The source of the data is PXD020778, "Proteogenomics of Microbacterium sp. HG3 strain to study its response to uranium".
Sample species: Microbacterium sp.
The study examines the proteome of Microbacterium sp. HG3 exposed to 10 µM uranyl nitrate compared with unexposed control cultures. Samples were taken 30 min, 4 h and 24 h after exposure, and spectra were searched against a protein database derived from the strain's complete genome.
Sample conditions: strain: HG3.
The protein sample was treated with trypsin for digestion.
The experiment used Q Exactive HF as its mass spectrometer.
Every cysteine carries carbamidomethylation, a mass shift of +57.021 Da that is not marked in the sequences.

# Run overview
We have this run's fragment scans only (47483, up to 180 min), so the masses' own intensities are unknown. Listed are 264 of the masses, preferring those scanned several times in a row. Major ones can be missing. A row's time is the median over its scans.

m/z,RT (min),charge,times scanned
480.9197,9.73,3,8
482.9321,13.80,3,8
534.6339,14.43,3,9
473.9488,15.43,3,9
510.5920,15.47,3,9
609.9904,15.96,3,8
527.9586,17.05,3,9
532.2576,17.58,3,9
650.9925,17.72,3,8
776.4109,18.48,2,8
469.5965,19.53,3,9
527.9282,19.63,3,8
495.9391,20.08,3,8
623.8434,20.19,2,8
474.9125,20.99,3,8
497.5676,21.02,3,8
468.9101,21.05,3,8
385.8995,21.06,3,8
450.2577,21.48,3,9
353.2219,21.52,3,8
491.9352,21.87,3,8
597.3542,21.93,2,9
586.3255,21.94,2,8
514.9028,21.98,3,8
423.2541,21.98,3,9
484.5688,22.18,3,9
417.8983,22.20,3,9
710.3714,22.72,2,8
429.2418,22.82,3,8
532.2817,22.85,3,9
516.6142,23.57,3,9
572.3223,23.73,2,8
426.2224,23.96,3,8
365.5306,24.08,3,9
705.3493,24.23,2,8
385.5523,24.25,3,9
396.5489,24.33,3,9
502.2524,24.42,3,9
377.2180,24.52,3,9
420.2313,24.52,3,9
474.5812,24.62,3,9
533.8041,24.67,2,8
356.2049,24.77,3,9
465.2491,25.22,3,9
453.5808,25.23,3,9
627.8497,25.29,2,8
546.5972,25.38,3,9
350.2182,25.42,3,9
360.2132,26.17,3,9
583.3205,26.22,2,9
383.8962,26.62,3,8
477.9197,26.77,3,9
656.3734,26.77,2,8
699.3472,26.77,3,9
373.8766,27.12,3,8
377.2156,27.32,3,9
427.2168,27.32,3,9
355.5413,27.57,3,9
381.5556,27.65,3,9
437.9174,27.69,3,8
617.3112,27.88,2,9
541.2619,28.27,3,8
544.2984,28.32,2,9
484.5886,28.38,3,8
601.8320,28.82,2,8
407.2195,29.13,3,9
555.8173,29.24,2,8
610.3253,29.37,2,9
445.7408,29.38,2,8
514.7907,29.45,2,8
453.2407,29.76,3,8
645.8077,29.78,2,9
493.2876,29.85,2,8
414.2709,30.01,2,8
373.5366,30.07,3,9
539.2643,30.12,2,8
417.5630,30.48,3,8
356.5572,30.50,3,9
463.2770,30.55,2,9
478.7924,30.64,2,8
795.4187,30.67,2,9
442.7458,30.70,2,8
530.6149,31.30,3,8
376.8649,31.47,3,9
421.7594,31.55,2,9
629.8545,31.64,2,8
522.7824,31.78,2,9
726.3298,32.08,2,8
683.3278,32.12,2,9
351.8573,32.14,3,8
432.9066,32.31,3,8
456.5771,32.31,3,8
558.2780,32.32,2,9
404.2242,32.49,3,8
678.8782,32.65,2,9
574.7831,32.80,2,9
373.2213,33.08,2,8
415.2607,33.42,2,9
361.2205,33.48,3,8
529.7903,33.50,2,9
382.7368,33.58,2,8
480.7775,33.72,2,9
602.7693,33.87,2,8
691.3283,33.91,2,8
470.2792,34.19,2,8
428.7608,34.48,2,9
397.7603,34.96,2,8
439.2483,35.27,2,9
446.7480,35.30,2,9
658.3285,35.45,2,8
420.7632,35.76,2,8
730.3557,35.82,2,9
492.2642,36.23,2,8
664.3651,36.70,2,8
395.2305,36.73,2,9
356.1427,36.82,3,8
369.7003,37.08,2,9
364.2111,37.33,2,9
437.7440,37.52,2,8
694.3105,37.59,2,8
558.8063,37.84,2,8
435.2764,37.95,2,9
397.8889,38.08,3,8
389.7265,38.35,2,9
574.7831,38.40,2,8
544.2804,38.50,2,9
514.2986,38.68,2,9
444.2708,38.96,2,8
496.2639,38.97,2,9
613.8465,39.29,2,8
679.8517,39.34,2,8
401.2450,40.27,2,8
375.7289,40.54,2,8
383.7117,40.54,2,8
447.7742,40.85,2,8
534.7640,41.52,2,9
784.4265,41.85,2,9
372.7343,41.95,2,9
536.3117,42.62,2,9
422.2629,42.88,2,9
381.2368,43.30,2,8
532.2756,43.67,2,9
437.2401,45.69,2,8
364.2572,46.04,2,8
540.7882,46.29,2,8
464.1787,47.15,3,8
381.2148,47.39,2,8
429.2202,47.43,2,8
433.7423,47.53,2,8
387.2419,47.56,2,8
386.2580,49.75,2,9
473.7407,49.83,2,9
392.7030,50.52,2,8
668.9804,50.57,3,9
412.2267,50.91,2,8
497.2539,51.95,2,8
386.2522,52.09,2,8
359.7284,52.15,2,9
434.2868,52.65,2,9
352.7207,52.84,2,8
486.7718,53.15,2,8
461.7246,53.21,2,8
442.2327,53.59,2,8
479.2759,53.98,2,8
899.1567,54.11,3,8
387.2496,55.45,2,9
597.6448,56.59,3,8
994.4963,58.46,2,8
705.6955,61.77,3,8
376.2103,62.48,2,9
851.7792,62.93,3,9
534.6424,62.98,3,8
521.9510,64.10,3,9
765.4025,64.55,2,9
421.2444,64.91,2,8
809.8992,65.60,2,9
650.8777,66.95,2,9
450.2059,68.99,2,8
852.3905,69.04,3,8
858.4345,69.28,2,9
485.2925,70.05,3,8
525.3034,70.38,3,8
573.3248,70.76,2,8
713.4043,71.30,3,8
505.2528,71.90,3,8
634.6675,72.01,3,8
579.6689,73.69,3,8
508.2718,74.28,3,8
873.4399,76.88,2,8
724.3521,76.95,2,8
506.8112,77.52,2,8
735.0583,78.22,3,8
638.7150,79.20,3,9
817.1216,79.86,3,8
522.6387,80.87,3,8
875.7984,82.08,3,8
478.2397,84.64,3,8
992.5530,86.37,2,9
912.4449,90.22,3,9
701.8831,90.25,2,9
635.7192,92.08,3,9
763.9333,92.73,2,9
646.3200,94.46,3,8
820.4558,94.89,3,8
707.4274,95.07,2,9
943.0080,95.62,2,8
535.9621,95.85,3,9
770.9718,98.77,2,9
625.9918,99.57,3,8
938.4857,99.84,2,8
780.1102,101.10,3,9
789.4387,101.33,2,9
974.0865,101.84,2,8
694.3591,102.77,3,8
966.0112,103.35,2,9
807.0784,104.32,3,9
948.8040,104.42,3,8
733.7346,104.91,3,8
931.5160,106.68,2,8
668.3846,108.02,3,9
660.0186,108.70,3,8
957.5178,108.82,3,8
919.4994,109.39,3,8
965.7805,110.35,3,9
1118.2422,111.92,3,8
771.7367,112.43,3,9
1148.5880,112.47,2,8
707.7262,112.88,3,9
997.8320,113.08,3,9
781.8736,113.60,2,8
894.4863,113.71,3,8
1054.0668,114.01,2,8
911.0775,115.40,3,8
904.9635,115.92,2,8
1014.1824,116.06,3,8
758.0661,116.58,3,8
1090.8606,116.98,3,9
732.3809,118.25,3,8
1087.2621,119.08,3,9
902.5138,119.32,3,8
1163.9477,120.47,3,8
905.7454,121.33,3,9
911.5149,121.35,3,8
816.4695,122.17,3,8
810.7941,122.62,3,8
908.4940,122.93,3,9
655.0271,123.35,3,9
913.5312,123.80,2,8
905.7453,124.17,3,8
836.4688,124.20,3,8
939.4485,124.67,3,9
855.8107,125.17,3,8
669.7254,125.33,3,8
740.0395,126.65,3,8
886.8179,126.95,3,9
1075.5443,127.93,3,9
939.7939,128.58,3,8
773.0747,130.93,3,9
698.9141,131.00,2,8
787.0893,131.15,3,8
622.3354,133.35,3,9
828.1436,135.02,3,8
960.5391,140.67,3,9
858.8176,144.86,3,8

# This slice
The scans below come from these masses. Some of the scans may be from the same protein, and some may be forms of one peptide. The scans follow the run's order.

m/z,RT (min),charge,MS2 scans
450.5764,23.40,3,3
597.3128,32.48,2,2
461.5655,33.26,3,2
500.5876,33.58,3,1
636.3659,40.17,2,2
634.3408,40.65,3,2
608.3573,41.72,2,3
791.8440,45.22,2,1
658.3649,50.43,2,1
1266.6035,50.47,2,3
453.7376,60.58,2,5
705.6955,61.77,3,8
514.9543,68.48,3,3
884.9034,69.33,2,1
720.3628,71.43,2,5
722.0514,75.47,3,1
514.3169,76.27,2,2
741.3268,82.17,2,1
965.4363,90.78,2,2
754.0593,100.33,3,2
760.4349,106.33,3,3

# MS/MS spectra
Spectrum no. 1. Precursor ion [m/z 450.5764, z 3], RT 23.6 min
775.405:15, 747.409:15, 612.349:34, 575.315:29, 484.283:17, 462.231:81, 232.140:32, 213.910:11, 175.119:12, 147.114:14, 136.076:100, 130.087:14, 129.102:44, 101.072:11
Interpreted peaks: 175.119 (y1), 232.140 (y2), 462.231 (y4), 575.315 (y5), 484.283 (b4), 612.349 (b5), 775.405 (b6), 747.409 (a6), 101.072 (Imm-Q), 136.076 (Imm-Y)
Candidates, best first:
#1 RVVEQYITEGR: near certain

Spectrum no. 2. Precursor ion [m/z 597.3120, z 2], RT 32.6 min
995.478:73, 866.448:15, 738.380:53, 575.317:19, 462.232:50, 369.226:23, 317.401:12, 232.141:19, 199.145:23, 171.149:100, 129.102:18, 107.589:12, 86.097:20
Relative to scan 1, this peptide measures about 156.10 Da lighter. Recurring here: that scan's y2, y4 and y5.
Interpreted peaks: 232.141 (y2), 462.232 (y4), 575.317 (y5), 738.380 (y6), 866.448 (y7), 995.478 (y8), 199.145 (b2), 171.149 (a2), 86.097 (Imm-L/I)
Candidates, best first:
#1 VVEQYITEGR: near certain

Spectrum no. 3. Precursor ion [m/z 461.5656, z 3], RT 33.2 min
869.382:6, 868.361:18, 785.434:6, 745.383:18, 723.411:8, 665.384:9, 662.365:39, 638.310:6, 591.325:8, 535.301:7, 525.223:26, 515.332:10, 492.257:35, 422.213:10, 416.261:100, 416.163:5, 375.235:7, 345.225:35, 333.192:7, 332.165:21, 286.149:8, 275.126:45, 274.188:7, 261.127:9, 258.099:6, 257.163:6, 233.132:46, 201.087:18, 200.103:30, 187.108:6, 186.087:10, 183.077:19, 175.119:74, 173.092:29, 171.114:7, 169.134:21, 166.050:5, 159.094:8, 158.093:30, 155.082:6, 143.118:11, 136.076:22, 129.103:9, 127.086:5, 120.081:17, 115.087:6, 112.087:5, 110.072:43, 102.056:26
Interpreted peaks: 175.119 (y1), 274.188 (y2), 345.225 (y3), 416.261 (y4), 515.332 (y5), 745.383 (y7), 275.126 (b2), 525.223 (b4), 638.310 (b5), 868.361 (b7), 158.093 (y1-NH3), 257.163 (y2-NH3), 143.118 (internal-VA-CO), 171.114 (internal-VA), 110.072 (Imm-H), 112.087 (Imm-R-NH3), 136.076 (Imm-Y)
Candidates, best first:
#1 HHSYLDDVAAVR: near certain

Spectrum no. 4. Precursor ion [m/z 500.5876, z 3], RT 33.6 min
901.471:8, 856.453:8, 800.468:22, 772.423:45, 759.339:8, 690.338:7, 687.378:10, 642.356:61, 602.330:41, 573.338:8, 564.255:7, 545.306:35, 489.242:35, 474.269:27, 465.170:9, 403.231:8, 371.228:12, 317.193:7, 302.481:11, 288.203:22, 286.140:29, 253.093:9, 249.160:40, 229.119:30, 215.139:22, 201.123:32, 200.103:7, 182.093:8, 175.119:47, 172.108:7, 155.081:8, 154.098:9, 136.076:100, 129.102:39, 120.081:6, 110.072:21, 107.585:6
Interpreted peaks: 175.119 (y1), 288.203 (y2), 545.306 (y5), 642.356 (y6), 856.453 (y8), 759.339 (b6), 249.160 (a2), 155.081 (internal-PG), 253.093 (internal-HD), 110.072 (Imm-H), 136.076 (Imm-Y)
Candidates, best first:
#1 YLETHDVPGAEIR: near certain

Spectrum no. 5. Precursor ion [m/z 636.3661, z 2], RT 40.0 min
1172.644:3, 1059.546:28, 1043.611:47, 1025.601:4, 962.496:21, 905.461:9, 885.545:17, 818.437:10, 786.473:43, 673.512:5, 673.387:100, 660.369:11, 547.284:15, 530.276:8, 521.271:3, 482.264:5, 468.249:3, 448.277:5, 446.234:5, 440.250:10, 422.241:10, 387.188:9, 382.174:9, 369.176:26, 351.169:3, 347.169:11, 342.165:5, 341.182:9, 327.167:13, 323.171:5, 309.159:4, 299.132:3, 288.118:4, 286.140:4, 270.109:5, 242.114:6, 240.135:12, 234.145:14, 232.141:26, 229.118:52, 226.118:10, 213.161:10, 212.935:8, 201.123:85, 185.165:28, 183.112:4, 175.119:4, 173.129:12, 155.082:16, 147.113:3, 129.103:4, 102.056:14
Interpreted peaks: 147.113 (y1), 234.145 (y2), 448.277 (y4), 673.387 (y6), 786.473 (y7), 885.545 (y8), 1043.611 (y10), 1172.644 (y11), 229.118 (b2), 286.140 (b3), 387.188 (b4), 129.103 (y1-H2O), 1025.601 (y10-H2O), 369.176 (b4-H2O), 468.249 (b5-H2O), 201.123 (a2), 185.165 (internal-VL-CO), 213.161 (internal-VL), 226.118 (internal-PQ), 270.109 (internal-EGT-H2O), 288.118 (internal-EGT), 309.159 (internal-PQT-H2O), 327.167 (internal-PQT), 440.250 (internal-LPQT), 102.056 (Imm-E)
Candidates, best first:
#1 VEGTVLPQTISK: near certain

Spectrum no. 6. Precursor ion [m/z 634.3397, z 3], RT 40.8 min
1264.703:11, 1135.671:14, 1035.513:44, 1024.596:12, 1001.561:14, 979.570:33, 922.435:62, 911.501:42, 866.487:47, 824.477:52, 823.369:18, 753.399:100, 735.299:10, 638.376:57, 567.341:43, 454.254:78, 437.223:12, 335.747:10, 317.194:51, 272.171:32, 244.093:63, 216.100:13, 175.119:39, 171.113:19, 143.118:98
Interpreted peaks: 175.119 (y1), 317.194 (y3), 454.254 (y4), 567.341 (y5), 638.376 (y6), 753.399 (y7), 866.487 (y8), 979.570 (y9), 1135.671 (y11), 1264.703 (y12), 171.113 (b2), 823.369 (b8), 922.435 (b9), 1035.513 (b10), 437.223 (y4-NH3), 143.118 (a2), 216.100 (internal-QS)
Candidates, best first:
#1 AVQSNHEGVLIDAIHAAR: near certain

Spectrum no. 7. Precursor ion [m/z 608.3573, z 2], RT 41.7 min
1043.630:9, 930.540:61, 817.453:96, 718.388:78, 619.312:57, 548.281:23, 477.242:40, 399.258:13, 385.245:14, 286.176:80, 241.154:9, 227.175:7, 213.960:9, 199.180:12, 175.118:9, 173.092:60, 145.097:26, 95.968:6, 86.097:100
Interpreted peaks: 175.118 (y1), 477.242 (y5), 548.281 (y6), 619.312 (y7), 718.388 (y8), 817.453 (y9), 930.540 (y10), 1043.630 (y11), 173.092 (b2), 286.176 (b3), 399.258 (b4), 145.097 (a2), 199.180 (internal-II-CO), 227.175 (internal-II), 86.097 (Imm-L/I)
Candidates, best first:
#1 TAIIVVAAGSGTR: near certain

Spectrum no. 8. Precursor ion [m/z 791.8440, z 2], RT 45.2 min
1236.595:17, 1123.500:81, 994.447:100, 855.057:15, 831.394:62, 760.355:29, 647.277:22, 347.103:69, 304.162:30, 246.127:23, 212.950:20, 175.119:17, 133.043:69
Interpreted peaks: 175.119 (y1), 304.162 (y2), 647.277 (y5), 760.355 (y6), 831.394 (y7), 994.447 (y8), 1123.500 (y9), 1236.595 (y10), 347.103 (b3), 133.043 (Imm-C(cam))
Candidates, best first:
#1 GECLEYALNNDER: near certain

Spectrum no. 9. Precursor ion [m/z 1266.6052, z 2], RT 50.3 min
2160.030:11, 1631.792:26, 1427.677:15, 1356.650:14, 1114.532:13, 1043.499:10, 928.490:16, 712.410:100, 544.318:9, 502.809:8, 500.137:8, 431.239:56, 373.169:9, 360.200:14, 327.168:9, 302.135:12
Interpreted peaks: 360.200 (y3), 431.239 (y4), 544.318 (y5), 712.410 (y7), 928.490 (y9), 1043.499 (y10), 1114.532 (y11), 1356.650 (y13), 1427.677 (y14), 1631.792 (y16), 2160.030 (y22), 302.135 (b3), 373.169 (b4), 327.168 (internal-PAGT)
Candidates, best first:
#1 TAEAPAGTTTGFANQADTDPAIAANR: very likely

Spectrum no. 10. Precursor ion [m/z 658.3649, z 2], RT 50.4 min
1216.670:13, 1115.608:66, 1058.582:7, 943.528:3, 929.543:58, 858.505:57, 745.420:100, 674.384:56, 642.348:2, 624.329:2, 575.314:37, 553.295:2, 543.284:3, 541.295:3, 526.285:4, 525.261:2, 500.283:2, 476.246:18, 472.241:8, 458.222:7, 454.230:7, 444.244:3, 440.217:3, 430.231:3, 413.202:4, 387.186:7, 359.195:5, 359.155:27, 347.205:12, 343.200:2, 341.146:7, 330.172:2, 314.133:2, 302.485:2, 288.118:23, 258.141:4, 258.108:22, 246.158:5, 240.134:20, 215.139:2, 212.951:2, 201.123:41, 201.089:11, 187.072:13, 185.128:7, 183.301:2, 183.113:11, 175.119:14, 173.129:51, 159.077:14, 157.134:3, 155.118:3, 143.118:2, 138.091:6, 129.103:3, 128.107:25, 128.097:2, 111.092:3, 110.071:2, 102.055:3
Interpreted peaks: 175.119 (y1), 246.158 (y2), 347.205 (y3), 476.246 (y4), 575.314 (y5), 674.384 (y6), 745.420 (y7), 858.505 (y8), 929.543 (y9), 1058.582 (y10), 1115.608 (y11), 201.123 (b2), 258.141 (b3), 387.186 (b4), 458.222 (b5), 642.348 (b7), 330.172 (y3-NH3), 183.113 (b2-H2O), 240.134 (b3-H2O), 440.217 (b5-H2O), 553.295 (b6-H2O), 624.329 (b7-H2O), 173.129 (a2), 359.195 (a4), 430.231 (a5), 157.134 (internal-AL-CO), 159.077 (internal-TG), 185.128 (internal-AL), 187.072 (internal-GE), 201.089 (internal-EA), 258.108 (internal-GEA), 288.118 (internal-TGE), 359.155 (internal-TGEA), 102.055 (Imm-E)
Candidates, best first:
#1 VTGEALAVVETAR: near certain

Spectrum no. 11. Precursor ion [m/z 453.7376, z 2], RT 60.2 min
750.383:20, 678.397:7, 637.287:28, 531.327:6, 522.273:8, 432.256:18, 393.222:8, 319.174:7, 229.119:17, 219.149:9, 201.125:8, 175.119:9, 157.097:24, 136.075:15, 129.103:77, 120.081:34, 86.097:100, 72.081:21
Interpreted peaks: 175.119 (y1), 393.222 (y3), 522.273 (y4), 637.287 (y5), 750.383 (y6), 157.097 (b2), 129.103 (a2), 72.081 (Imm-V), 86.097 (Imm-L/I), 120.081 (Imm-F)
Candidates, best first:
#1 GVLDEFAR: near certain
Another precursor seems to contribute: IDFVLGSR, 2+, precursor 453.76. Ions: 229.119 (b2), 319.174 (y3), 432.256 (y4), 531.327 (y5), 678.397 (y6)

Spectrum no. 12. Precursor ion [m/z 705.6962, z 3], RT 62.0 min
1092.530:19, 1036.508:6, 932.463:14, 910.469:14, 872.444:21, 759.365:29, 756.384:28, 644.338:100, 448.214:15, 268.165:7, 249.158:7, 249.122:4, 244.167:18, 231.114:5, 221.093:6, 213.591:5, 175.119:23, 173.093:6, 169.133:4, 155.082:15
Interpreted peaks: 175.119 (y1), 448.214 (y4), 644.338 (y6), 759.365 (y7), 872.444 (y8), 1092.530 (y10), 756.384 (b7), 910.469 (b9), 155.082 (internal-PG), 221.093 (internal-GY), 268.165 (internal-PGL)
Candidates, best first:
#1 VGVKEDQPGLGYLDPVTGDR: very likely

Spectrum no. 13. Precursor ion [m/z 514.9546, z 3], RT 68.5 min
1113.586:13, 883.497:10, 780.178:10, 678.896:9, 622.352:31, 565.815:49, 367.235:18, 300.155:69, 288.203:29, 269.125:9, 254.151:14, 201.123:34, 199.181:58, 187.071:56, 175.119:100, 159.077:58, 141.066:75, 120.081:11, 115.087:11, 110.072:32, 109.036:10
Interpreted peaks: 175.119 (y1), 288.203 (y2), 565.815 (y9^2), 622.352 (y10^2), 678.896 (y11^2), 187.071 (b2), 300.155 (b3), 883.497 (y7-NH3), 1113.586 (y9-NH3), 159.077 (a2)
Candidates, best first:
#1 ADLITEDERLVLR: very likely

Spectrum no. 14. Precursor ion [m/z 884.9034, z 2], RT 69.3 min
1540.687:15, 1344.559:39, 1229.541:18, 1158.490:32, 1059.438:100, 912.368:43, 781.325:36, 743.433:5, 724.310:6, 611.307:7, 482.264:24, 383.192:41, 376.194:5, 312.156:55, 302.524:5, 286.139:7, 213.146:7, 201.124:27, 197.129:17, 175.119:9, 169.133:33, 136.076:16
Interpreted peaks: 175.119 (y1), 376.194 (y3), 724.310 (y6), 781.325 (y7), 912.368 (y8), 1059.438 (y9), 1158.490 (y10), 1229.541 (y11), 1344.559 (y12), 1540.687 (y14), 611.307 (b6), 201.124 (a2), 169.133 (internal-VP-CO), 197.129 (internal-VP), 286.139 (internal-VDA), 312.156 (internal-PVD), 383.192 (internal-PVDA), 482.264 (internal-PVDAV)
Candidates, best first:
#1 EVPVDAVFMGSCTNSR: very likely
#2 DIPVDAVFMGSCTNSR: long shot

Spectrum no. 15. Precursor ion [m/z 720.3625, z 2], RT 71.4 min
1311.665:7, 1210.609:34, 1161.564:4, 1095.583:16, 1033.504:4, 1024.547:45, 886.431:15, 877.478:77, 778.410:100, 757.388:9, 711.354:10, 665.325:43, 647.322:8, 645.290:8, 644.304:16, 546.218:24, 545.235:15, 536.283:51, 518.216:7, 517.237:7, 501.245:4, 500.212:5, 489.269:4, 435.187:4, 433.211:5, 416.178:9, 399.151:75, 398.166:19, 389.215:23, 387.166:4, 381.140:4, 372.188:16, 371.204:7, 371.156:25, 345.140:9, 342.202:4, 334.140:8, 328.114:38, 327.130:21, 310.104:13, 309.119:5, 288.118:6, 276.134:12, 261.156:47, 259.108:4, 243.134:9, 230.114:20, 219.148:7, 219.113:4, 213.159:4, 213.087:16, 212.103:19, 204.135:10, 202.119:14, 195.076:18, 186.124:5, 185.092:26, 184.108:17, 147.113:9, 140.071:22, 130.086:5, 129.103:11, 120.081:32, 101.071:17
Interpreted peaks: 147.113 (y1), 204.135 (y2), 261.156 (y3), 389.215 (y4), 536.283 (y5), 665.325 (y6), 778.410 (y7), 877.478 (y8), 1024.547 (y9), 1095.583 (y10), 1210.609 (y11), 1311.665 (y12), 230.114 (b2), 345.140 (b3), 416.178 (b4), 129.103 (y1-H2O), 130.086 (y1-NH3), 186.124 (y2-H2O), 371.204 (y4-H2O), 372.188 (y4-NH3), 212.103 (b2-H2O), 213.087 (b2-NH3), 327.130 (b3-H2O), 328.114 (b3-NH3), 398.166 (b4-H2O), 399.151 (b4-NH3), 545.235 (b5-H2O), 546.218 (b5-NH3), 644.304 (b6-H2O), 645.290 (b6-NH3), 757.388 (b7-H2O), 886.431 (b8-H2O), 1033.504 (b9-H2O), 1161.564 (b10-H2O), 101.071 (a1), 202.119 (a2), 711.354 (prec-H2O^2), 213.159 (internal-VL), 219.113 (internal-AF), 243.134 (internal-LE), 276.134 (internal-FQ), 288.118 (internal-TDA), 334.140 (internal-DAF), 342.202 (internal-VLE), 433.211 (internal-DAFV), 435.187 (internal-TDAF), 489.269 (internal-FVLE), 120.081 (Imm-F)
Candidates, best first:
#1 QTDAFVLEFQGGK: near certain

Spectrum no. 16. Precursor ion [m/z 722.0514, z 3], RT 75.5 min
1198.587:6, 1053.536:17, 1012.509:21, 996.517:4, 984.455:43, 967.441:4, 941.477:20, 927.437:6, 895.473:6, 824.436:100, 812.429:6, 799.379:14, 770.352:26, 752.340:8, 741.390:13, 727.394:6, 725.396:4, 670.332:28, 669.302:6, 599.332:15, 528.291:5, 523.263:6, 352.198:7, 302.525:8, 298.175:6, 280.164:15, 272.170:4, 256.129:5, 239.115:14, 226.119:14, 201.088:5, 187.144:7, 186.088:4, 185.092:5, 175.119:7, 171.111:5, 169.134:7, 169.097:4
Interpreted peaks: 175.119 (y1), 272.170 (y2), 528.291 (y5), 599.332 (y6), 727.394 (y7), 824.436 (y8), 895.473 (y9), 996.517 (y10), 1053.536 (y11), 185.092 (b2), 256.129 (b3), 741.390 (b8), 812.429 (b9), 941.477 (b10), 1012.509 (b11), 169.097 (internal-PA), 171.111 (internal-AV), 186.088 (internal-AN), 201.088 (internal-AE), 226.119 (internal-PQ)
Candidates, best first:
#1 SPAFGPALAEAVGTAPQAANAPR: very likely

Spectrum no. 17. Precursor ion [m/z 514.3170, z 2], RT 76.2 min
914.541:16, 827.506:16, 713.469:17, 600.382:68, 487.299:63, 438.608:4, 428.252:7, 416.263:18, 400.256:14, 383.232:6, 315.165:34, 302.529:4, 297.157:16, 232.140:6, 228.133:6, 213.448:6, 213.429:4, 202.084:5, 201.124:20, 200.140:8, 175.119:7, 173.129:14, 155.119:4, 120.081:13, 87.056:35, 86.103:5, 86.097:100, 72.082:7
Interpreted peaks: 175.119 (y1), 232.140 (y2), 416.263 (y4), 487.299 (y5), 600.382 (y6), 713.469 (y7), 827.506 (y8), 914.541 (y9), 201.124 (b2), 315.165 (b3), 428.252 (b4), 297.157 (b3-H2O), 173.129 (a2), 400.256 (a4), 200.140 (internal-NL-CO), 202.084 (internal-SN), 228.133 (internal-NL), 86.097 (Imm-L/I), 87.056 (Imm-N)
Candidates, best first:
#1 LSNLLAALGR: near certain

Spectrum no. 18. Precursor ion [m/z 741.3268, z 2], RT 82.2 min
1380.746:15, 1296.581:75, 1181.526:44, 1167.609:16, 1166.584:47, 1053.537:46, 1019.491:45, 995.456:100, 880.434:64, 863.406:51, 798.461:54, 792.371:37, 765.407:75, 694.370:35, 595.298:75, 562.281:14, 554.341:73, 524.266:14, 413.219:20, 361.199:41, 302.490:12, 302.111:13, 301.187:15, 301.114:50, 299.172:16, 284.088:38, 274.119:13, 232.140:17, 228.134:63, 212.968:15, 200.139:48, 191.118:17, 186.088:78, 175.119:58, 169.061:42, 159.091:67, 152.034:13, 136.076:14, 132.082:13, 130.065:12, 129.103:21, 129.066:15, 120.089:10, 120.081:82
Interpreted peaks: 175.119 (y1), 361.199 (y2), 524.266 (y3), 595.298 (y4), 694.370 (y5), 765.407 (y6), 880.434 (y7), 995.456 (y8), 1181.526 (y9), 1296.581 (y10), 186.088 (b2), 301.114 (b3), 863.406 (y7-NH3), 169.061 (b2-NH3), 284.088 (b3-NH3), 136.076 (Imm-Y), 159.091 (Imm-W)
Candidates, best first:
#1 GQDWDDAVAYWR: near certain

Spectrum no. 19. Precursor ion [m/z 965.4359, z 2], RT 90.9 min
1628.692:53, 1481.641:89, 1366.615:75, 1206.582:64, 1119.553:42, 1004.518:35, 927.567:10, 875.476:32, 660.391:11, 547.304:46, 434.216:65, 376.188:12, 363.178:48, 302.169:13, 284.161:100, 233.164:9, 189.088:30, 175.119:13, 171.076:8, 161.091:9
Interpreted peaks: 175.119 (y1), 363.178 (y3), 434.216 (y4), 547.304 (y5), 660.391 (y6), 875.476 (y8), 1004.518 (y9), 1119.553 (y10), 1206.582 (y11), 1366.615 (y12), 1481.641 (y13), 1628.692 (y14), 189.088 (b2), 302.169 (b3), 171.076 (b2-H2O), 284.161 (b3-H2O), 161.091 (a2), 376.188 (internal-IFD)
Candidates, best first:
#1 STIFDCSDESQLLAGMR: near certain

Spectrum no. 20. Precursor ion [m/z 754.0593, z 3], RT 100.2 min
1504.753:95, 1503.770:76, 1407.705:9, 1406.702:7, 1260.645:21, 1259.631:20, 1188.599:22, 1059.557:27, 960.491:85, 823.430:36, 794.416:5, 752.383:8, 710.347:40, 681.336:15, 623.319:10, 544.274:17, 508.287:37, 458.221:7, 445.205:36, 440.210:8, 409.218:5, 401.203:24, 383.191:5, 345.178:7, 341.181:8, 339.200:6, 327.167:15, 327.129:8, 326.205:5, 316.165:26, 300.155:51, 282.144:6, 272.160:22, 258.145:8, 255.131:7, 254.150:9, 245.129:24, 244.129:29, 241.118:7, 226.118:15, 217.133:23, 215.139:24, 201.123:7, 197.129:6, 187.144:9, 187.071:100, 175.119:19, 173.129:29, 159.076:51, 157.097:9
Interpreted peaks: 175.119 (y1), 409.218 (y3), 508.287 (y4), 623.319 (y5), 710.347 (y6), 823.430 (y7), 960.491 (y8), 1059.557 (y9), 1188.599 (y10), 1259.631 (y11), 1406.702 (y12), 1503.770 (y13), 752.383 (y13^2), 187.071 (b2), 300.155 (b3), 401.203 (b4), 458.221 (b5), 282.144 (b3-H2O), 383.191 (b4-H2O), 440.210 (b5-H2O), 159.076 (a2), 272.160 (a3), 157.097 (internal-GV), 173.129 (internal-SL-CO), 187.144 (internal-LT-CO), 197.129 (internal-LT-H2O), 201.123 (internal-SL), 215.139 (internal-LT), 217.133 (internal-PF-CO), 226.118 (internal-GVS-H2O), 244.129 (internal-GVS), 245.129 (internal-PF), 258.145 (internal-TGV), 316.165 (internal-PFA), 345.178 (internal-TGVS), 445.205 (internal-PFAE), 544.274 (internal-PFAEV), 681.336 (internal-PFAEVH), 1260.645 (y11 isotope), 1407.705 (y12 isotope)
Candidates, best first:
#1 DALTGVSLPFAEVHISDVYAR: near certain

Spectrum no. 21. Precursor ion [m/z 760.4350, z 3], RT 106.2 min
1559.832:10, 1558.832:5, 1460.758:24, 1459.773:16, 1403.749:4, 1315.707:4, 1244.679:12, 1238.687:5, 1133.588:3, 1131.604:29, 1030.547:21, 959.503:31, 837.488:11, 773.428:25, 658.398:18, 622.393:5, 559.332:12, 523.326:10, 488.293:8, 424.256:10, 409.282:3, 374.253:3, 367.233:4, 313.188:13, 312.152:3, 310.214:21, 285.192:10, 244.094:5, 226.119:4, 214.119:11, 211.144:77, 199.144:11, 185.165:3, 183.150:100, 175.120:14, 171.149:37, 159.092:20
Interpreted peaks: 175.120 (y1), 374.253 (y3), 488.293 (y4), 559.332 (y5), 658.398 (y6), 773.428 (y7), 959.503 (y8), 1030.547 (y9), 1131.604 (y10), 1244.679 (y11), 1315.707 (y12), 1459.773 (y14), 1558.832 (y15), 199.144 (b2), 409.282 (b4), 622.393 (b7), 171.149 (a2), 183.150 (internal-PI-CO), 211.144 (internal-PI), 214.119 (internal-VGG), 310.214 (internal-VPI), 313.188 (internal-VGGV), 367.233 (internal-PIVG), 424.256 (internal-PIVGG), 523.326 (internal-PIVGGV), 159.092 (Imm-W)
Candidates, best first:
#1 VVPIVGGVVGSALTAWDVANAKR: near certain

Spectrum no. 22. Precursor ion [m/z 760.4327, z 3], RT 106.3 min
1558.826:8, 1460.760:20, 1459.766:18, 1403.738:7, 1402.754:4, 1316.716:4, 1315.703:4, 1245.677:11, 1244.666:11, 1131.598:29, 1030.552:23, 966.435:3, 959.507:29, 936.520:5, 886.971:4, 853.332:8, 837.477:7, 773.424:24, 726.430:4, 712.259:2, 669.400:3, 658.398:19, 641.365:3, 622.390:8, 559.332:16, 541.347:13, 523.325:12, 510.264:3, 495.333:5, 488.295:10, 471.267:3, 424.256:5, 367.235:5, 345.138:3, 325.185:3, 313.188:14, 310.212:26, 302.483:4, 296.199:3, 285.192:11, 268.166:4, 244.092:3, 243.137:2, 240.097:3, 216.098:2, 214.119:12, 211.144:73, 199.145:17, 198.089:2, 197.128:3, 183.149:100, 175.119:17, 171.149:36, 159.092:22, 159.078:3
The same precursor as scan 21 and at about the same time. The peaks in common include that scan's y7, y8, y9, y10, y11, y12, y14 and y15.
Interpreted peaks: 175.119 (y1), 488.295 (y4), 559.332 (y5), 658.398 (y6), 773.424 (y7), 959.507 (y8), 1030.552 (y9), 1131.598 (y10), 1244.666 (y11), 1315.703 (y12), 1402.754 (y13), 1459.766 (y14), 1558.826 (y15), 199.145 (b2), 296.199 (b3), 622.390 (b7), 471.267 (y4-NH3), 641.365 (y6-NH3), 171.149 (a2), 159.078 (internal-SA), 183.149 (internal-PI-CO), 197.128 (internal-VP), 198.089 (internal-GSA-H2O), 211.144 (internal-PI), 214.119 (internal-VGG), 216.098 (internal-GSA), 310.212 (internal-VPI), 313.188 (internal-VGGV), 367.235 (internal-PIVG), 424.256 (internal-PIVGG), 523.325 (internal-PIVGGV), 159.092 (Imm-W), 1245.677 (y11 isotope), 1316.716 (y12 isotope), 1460.760 (y14 isotope)
Candidates, best first:
#1 VVPIVGGVVGSALTAWDVANAKR: near certain

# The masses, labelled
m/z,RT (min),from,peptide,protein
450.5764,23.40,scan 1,RVVEQYITEGR,rRNA pseudouridine synthase (A0ACD4B9X4)
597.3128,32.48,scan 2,VVEQYITEGR,rRNA pseudouridine synthase (A0ACD4B9X4)
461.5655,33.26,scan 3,HHSYLDDVAAVR,aroQ
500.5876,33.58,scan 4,YLETHDVPGAEIR,-
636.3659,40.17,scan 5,VEGTVLPQTISK,a variant or close relative of rRNA pseudouridine synthase (A0ACD4B9X4)
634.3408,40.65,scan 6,AVQSNHEGVLIDAIHAAR,aroQ
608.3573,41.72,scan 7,TAIIVVAAGSGTR,-
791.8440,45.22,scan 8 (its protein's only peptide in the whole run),GECLEYALNNDER,whiB (rests on one peptide)
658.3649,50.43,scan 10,VTGEALAVVETAR,-
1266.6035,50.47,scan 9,TAEAPAGTTTGFANQADTDPAIAANR,-
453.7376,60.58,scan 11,GVLDEFAR,-
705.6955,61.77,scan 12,VGVKEDQPGLGYLDPVTGDR,Glutamate ABC transporter substrate-binding protein (A0ACD4BA15)
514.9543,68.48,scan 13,ADLITEDERLVLR,-
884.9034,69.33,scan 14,EVPVDAVFMGSCTNSR,leuC
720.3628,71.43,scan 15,QTDAFVLEFQGGK,-
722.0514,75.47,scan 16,SPAFGPALAEAVGTAPQAANAPR,-
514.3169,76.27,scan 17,LSNLLAALGR,-
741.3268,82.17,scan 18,GQDWDDAVAYWR,a variant or close relative of leuC
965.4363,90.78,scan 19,STIFDCSDESQLLAGMR,L-threonylcarbamoyladenylate synthase (A0AAD3X636)
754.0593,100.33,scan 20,DALTGVSLPFAEVHISDVYAR,aroQ
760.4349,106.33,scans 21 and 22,VVPIVGGVVGSALTAWDVANAKR,-

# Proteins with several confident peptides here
- Scans 1, 2 and 5: 3 peptides of rRNA pseudouridine synthase (NMQ05_06835, A0ACD4B9X4, Microbacterium maritypicum) or of its close relatives.
- Scans 3, 6 and 20: 3 peptides of Type II 3-dehydroquinate dehydratase (aroQ, A0ACD4BAY3, Microbacterium maritypicum). These scans cover residues 49-66, 88-108 and 113-124 of its 145 residues.
- Scans 14 and 18: 2 peptides of 3-isopropylmalate dehydratase large subunit (leuC, A0ACD4B1P6, Microbacterium maritypicum) or of its close relatives.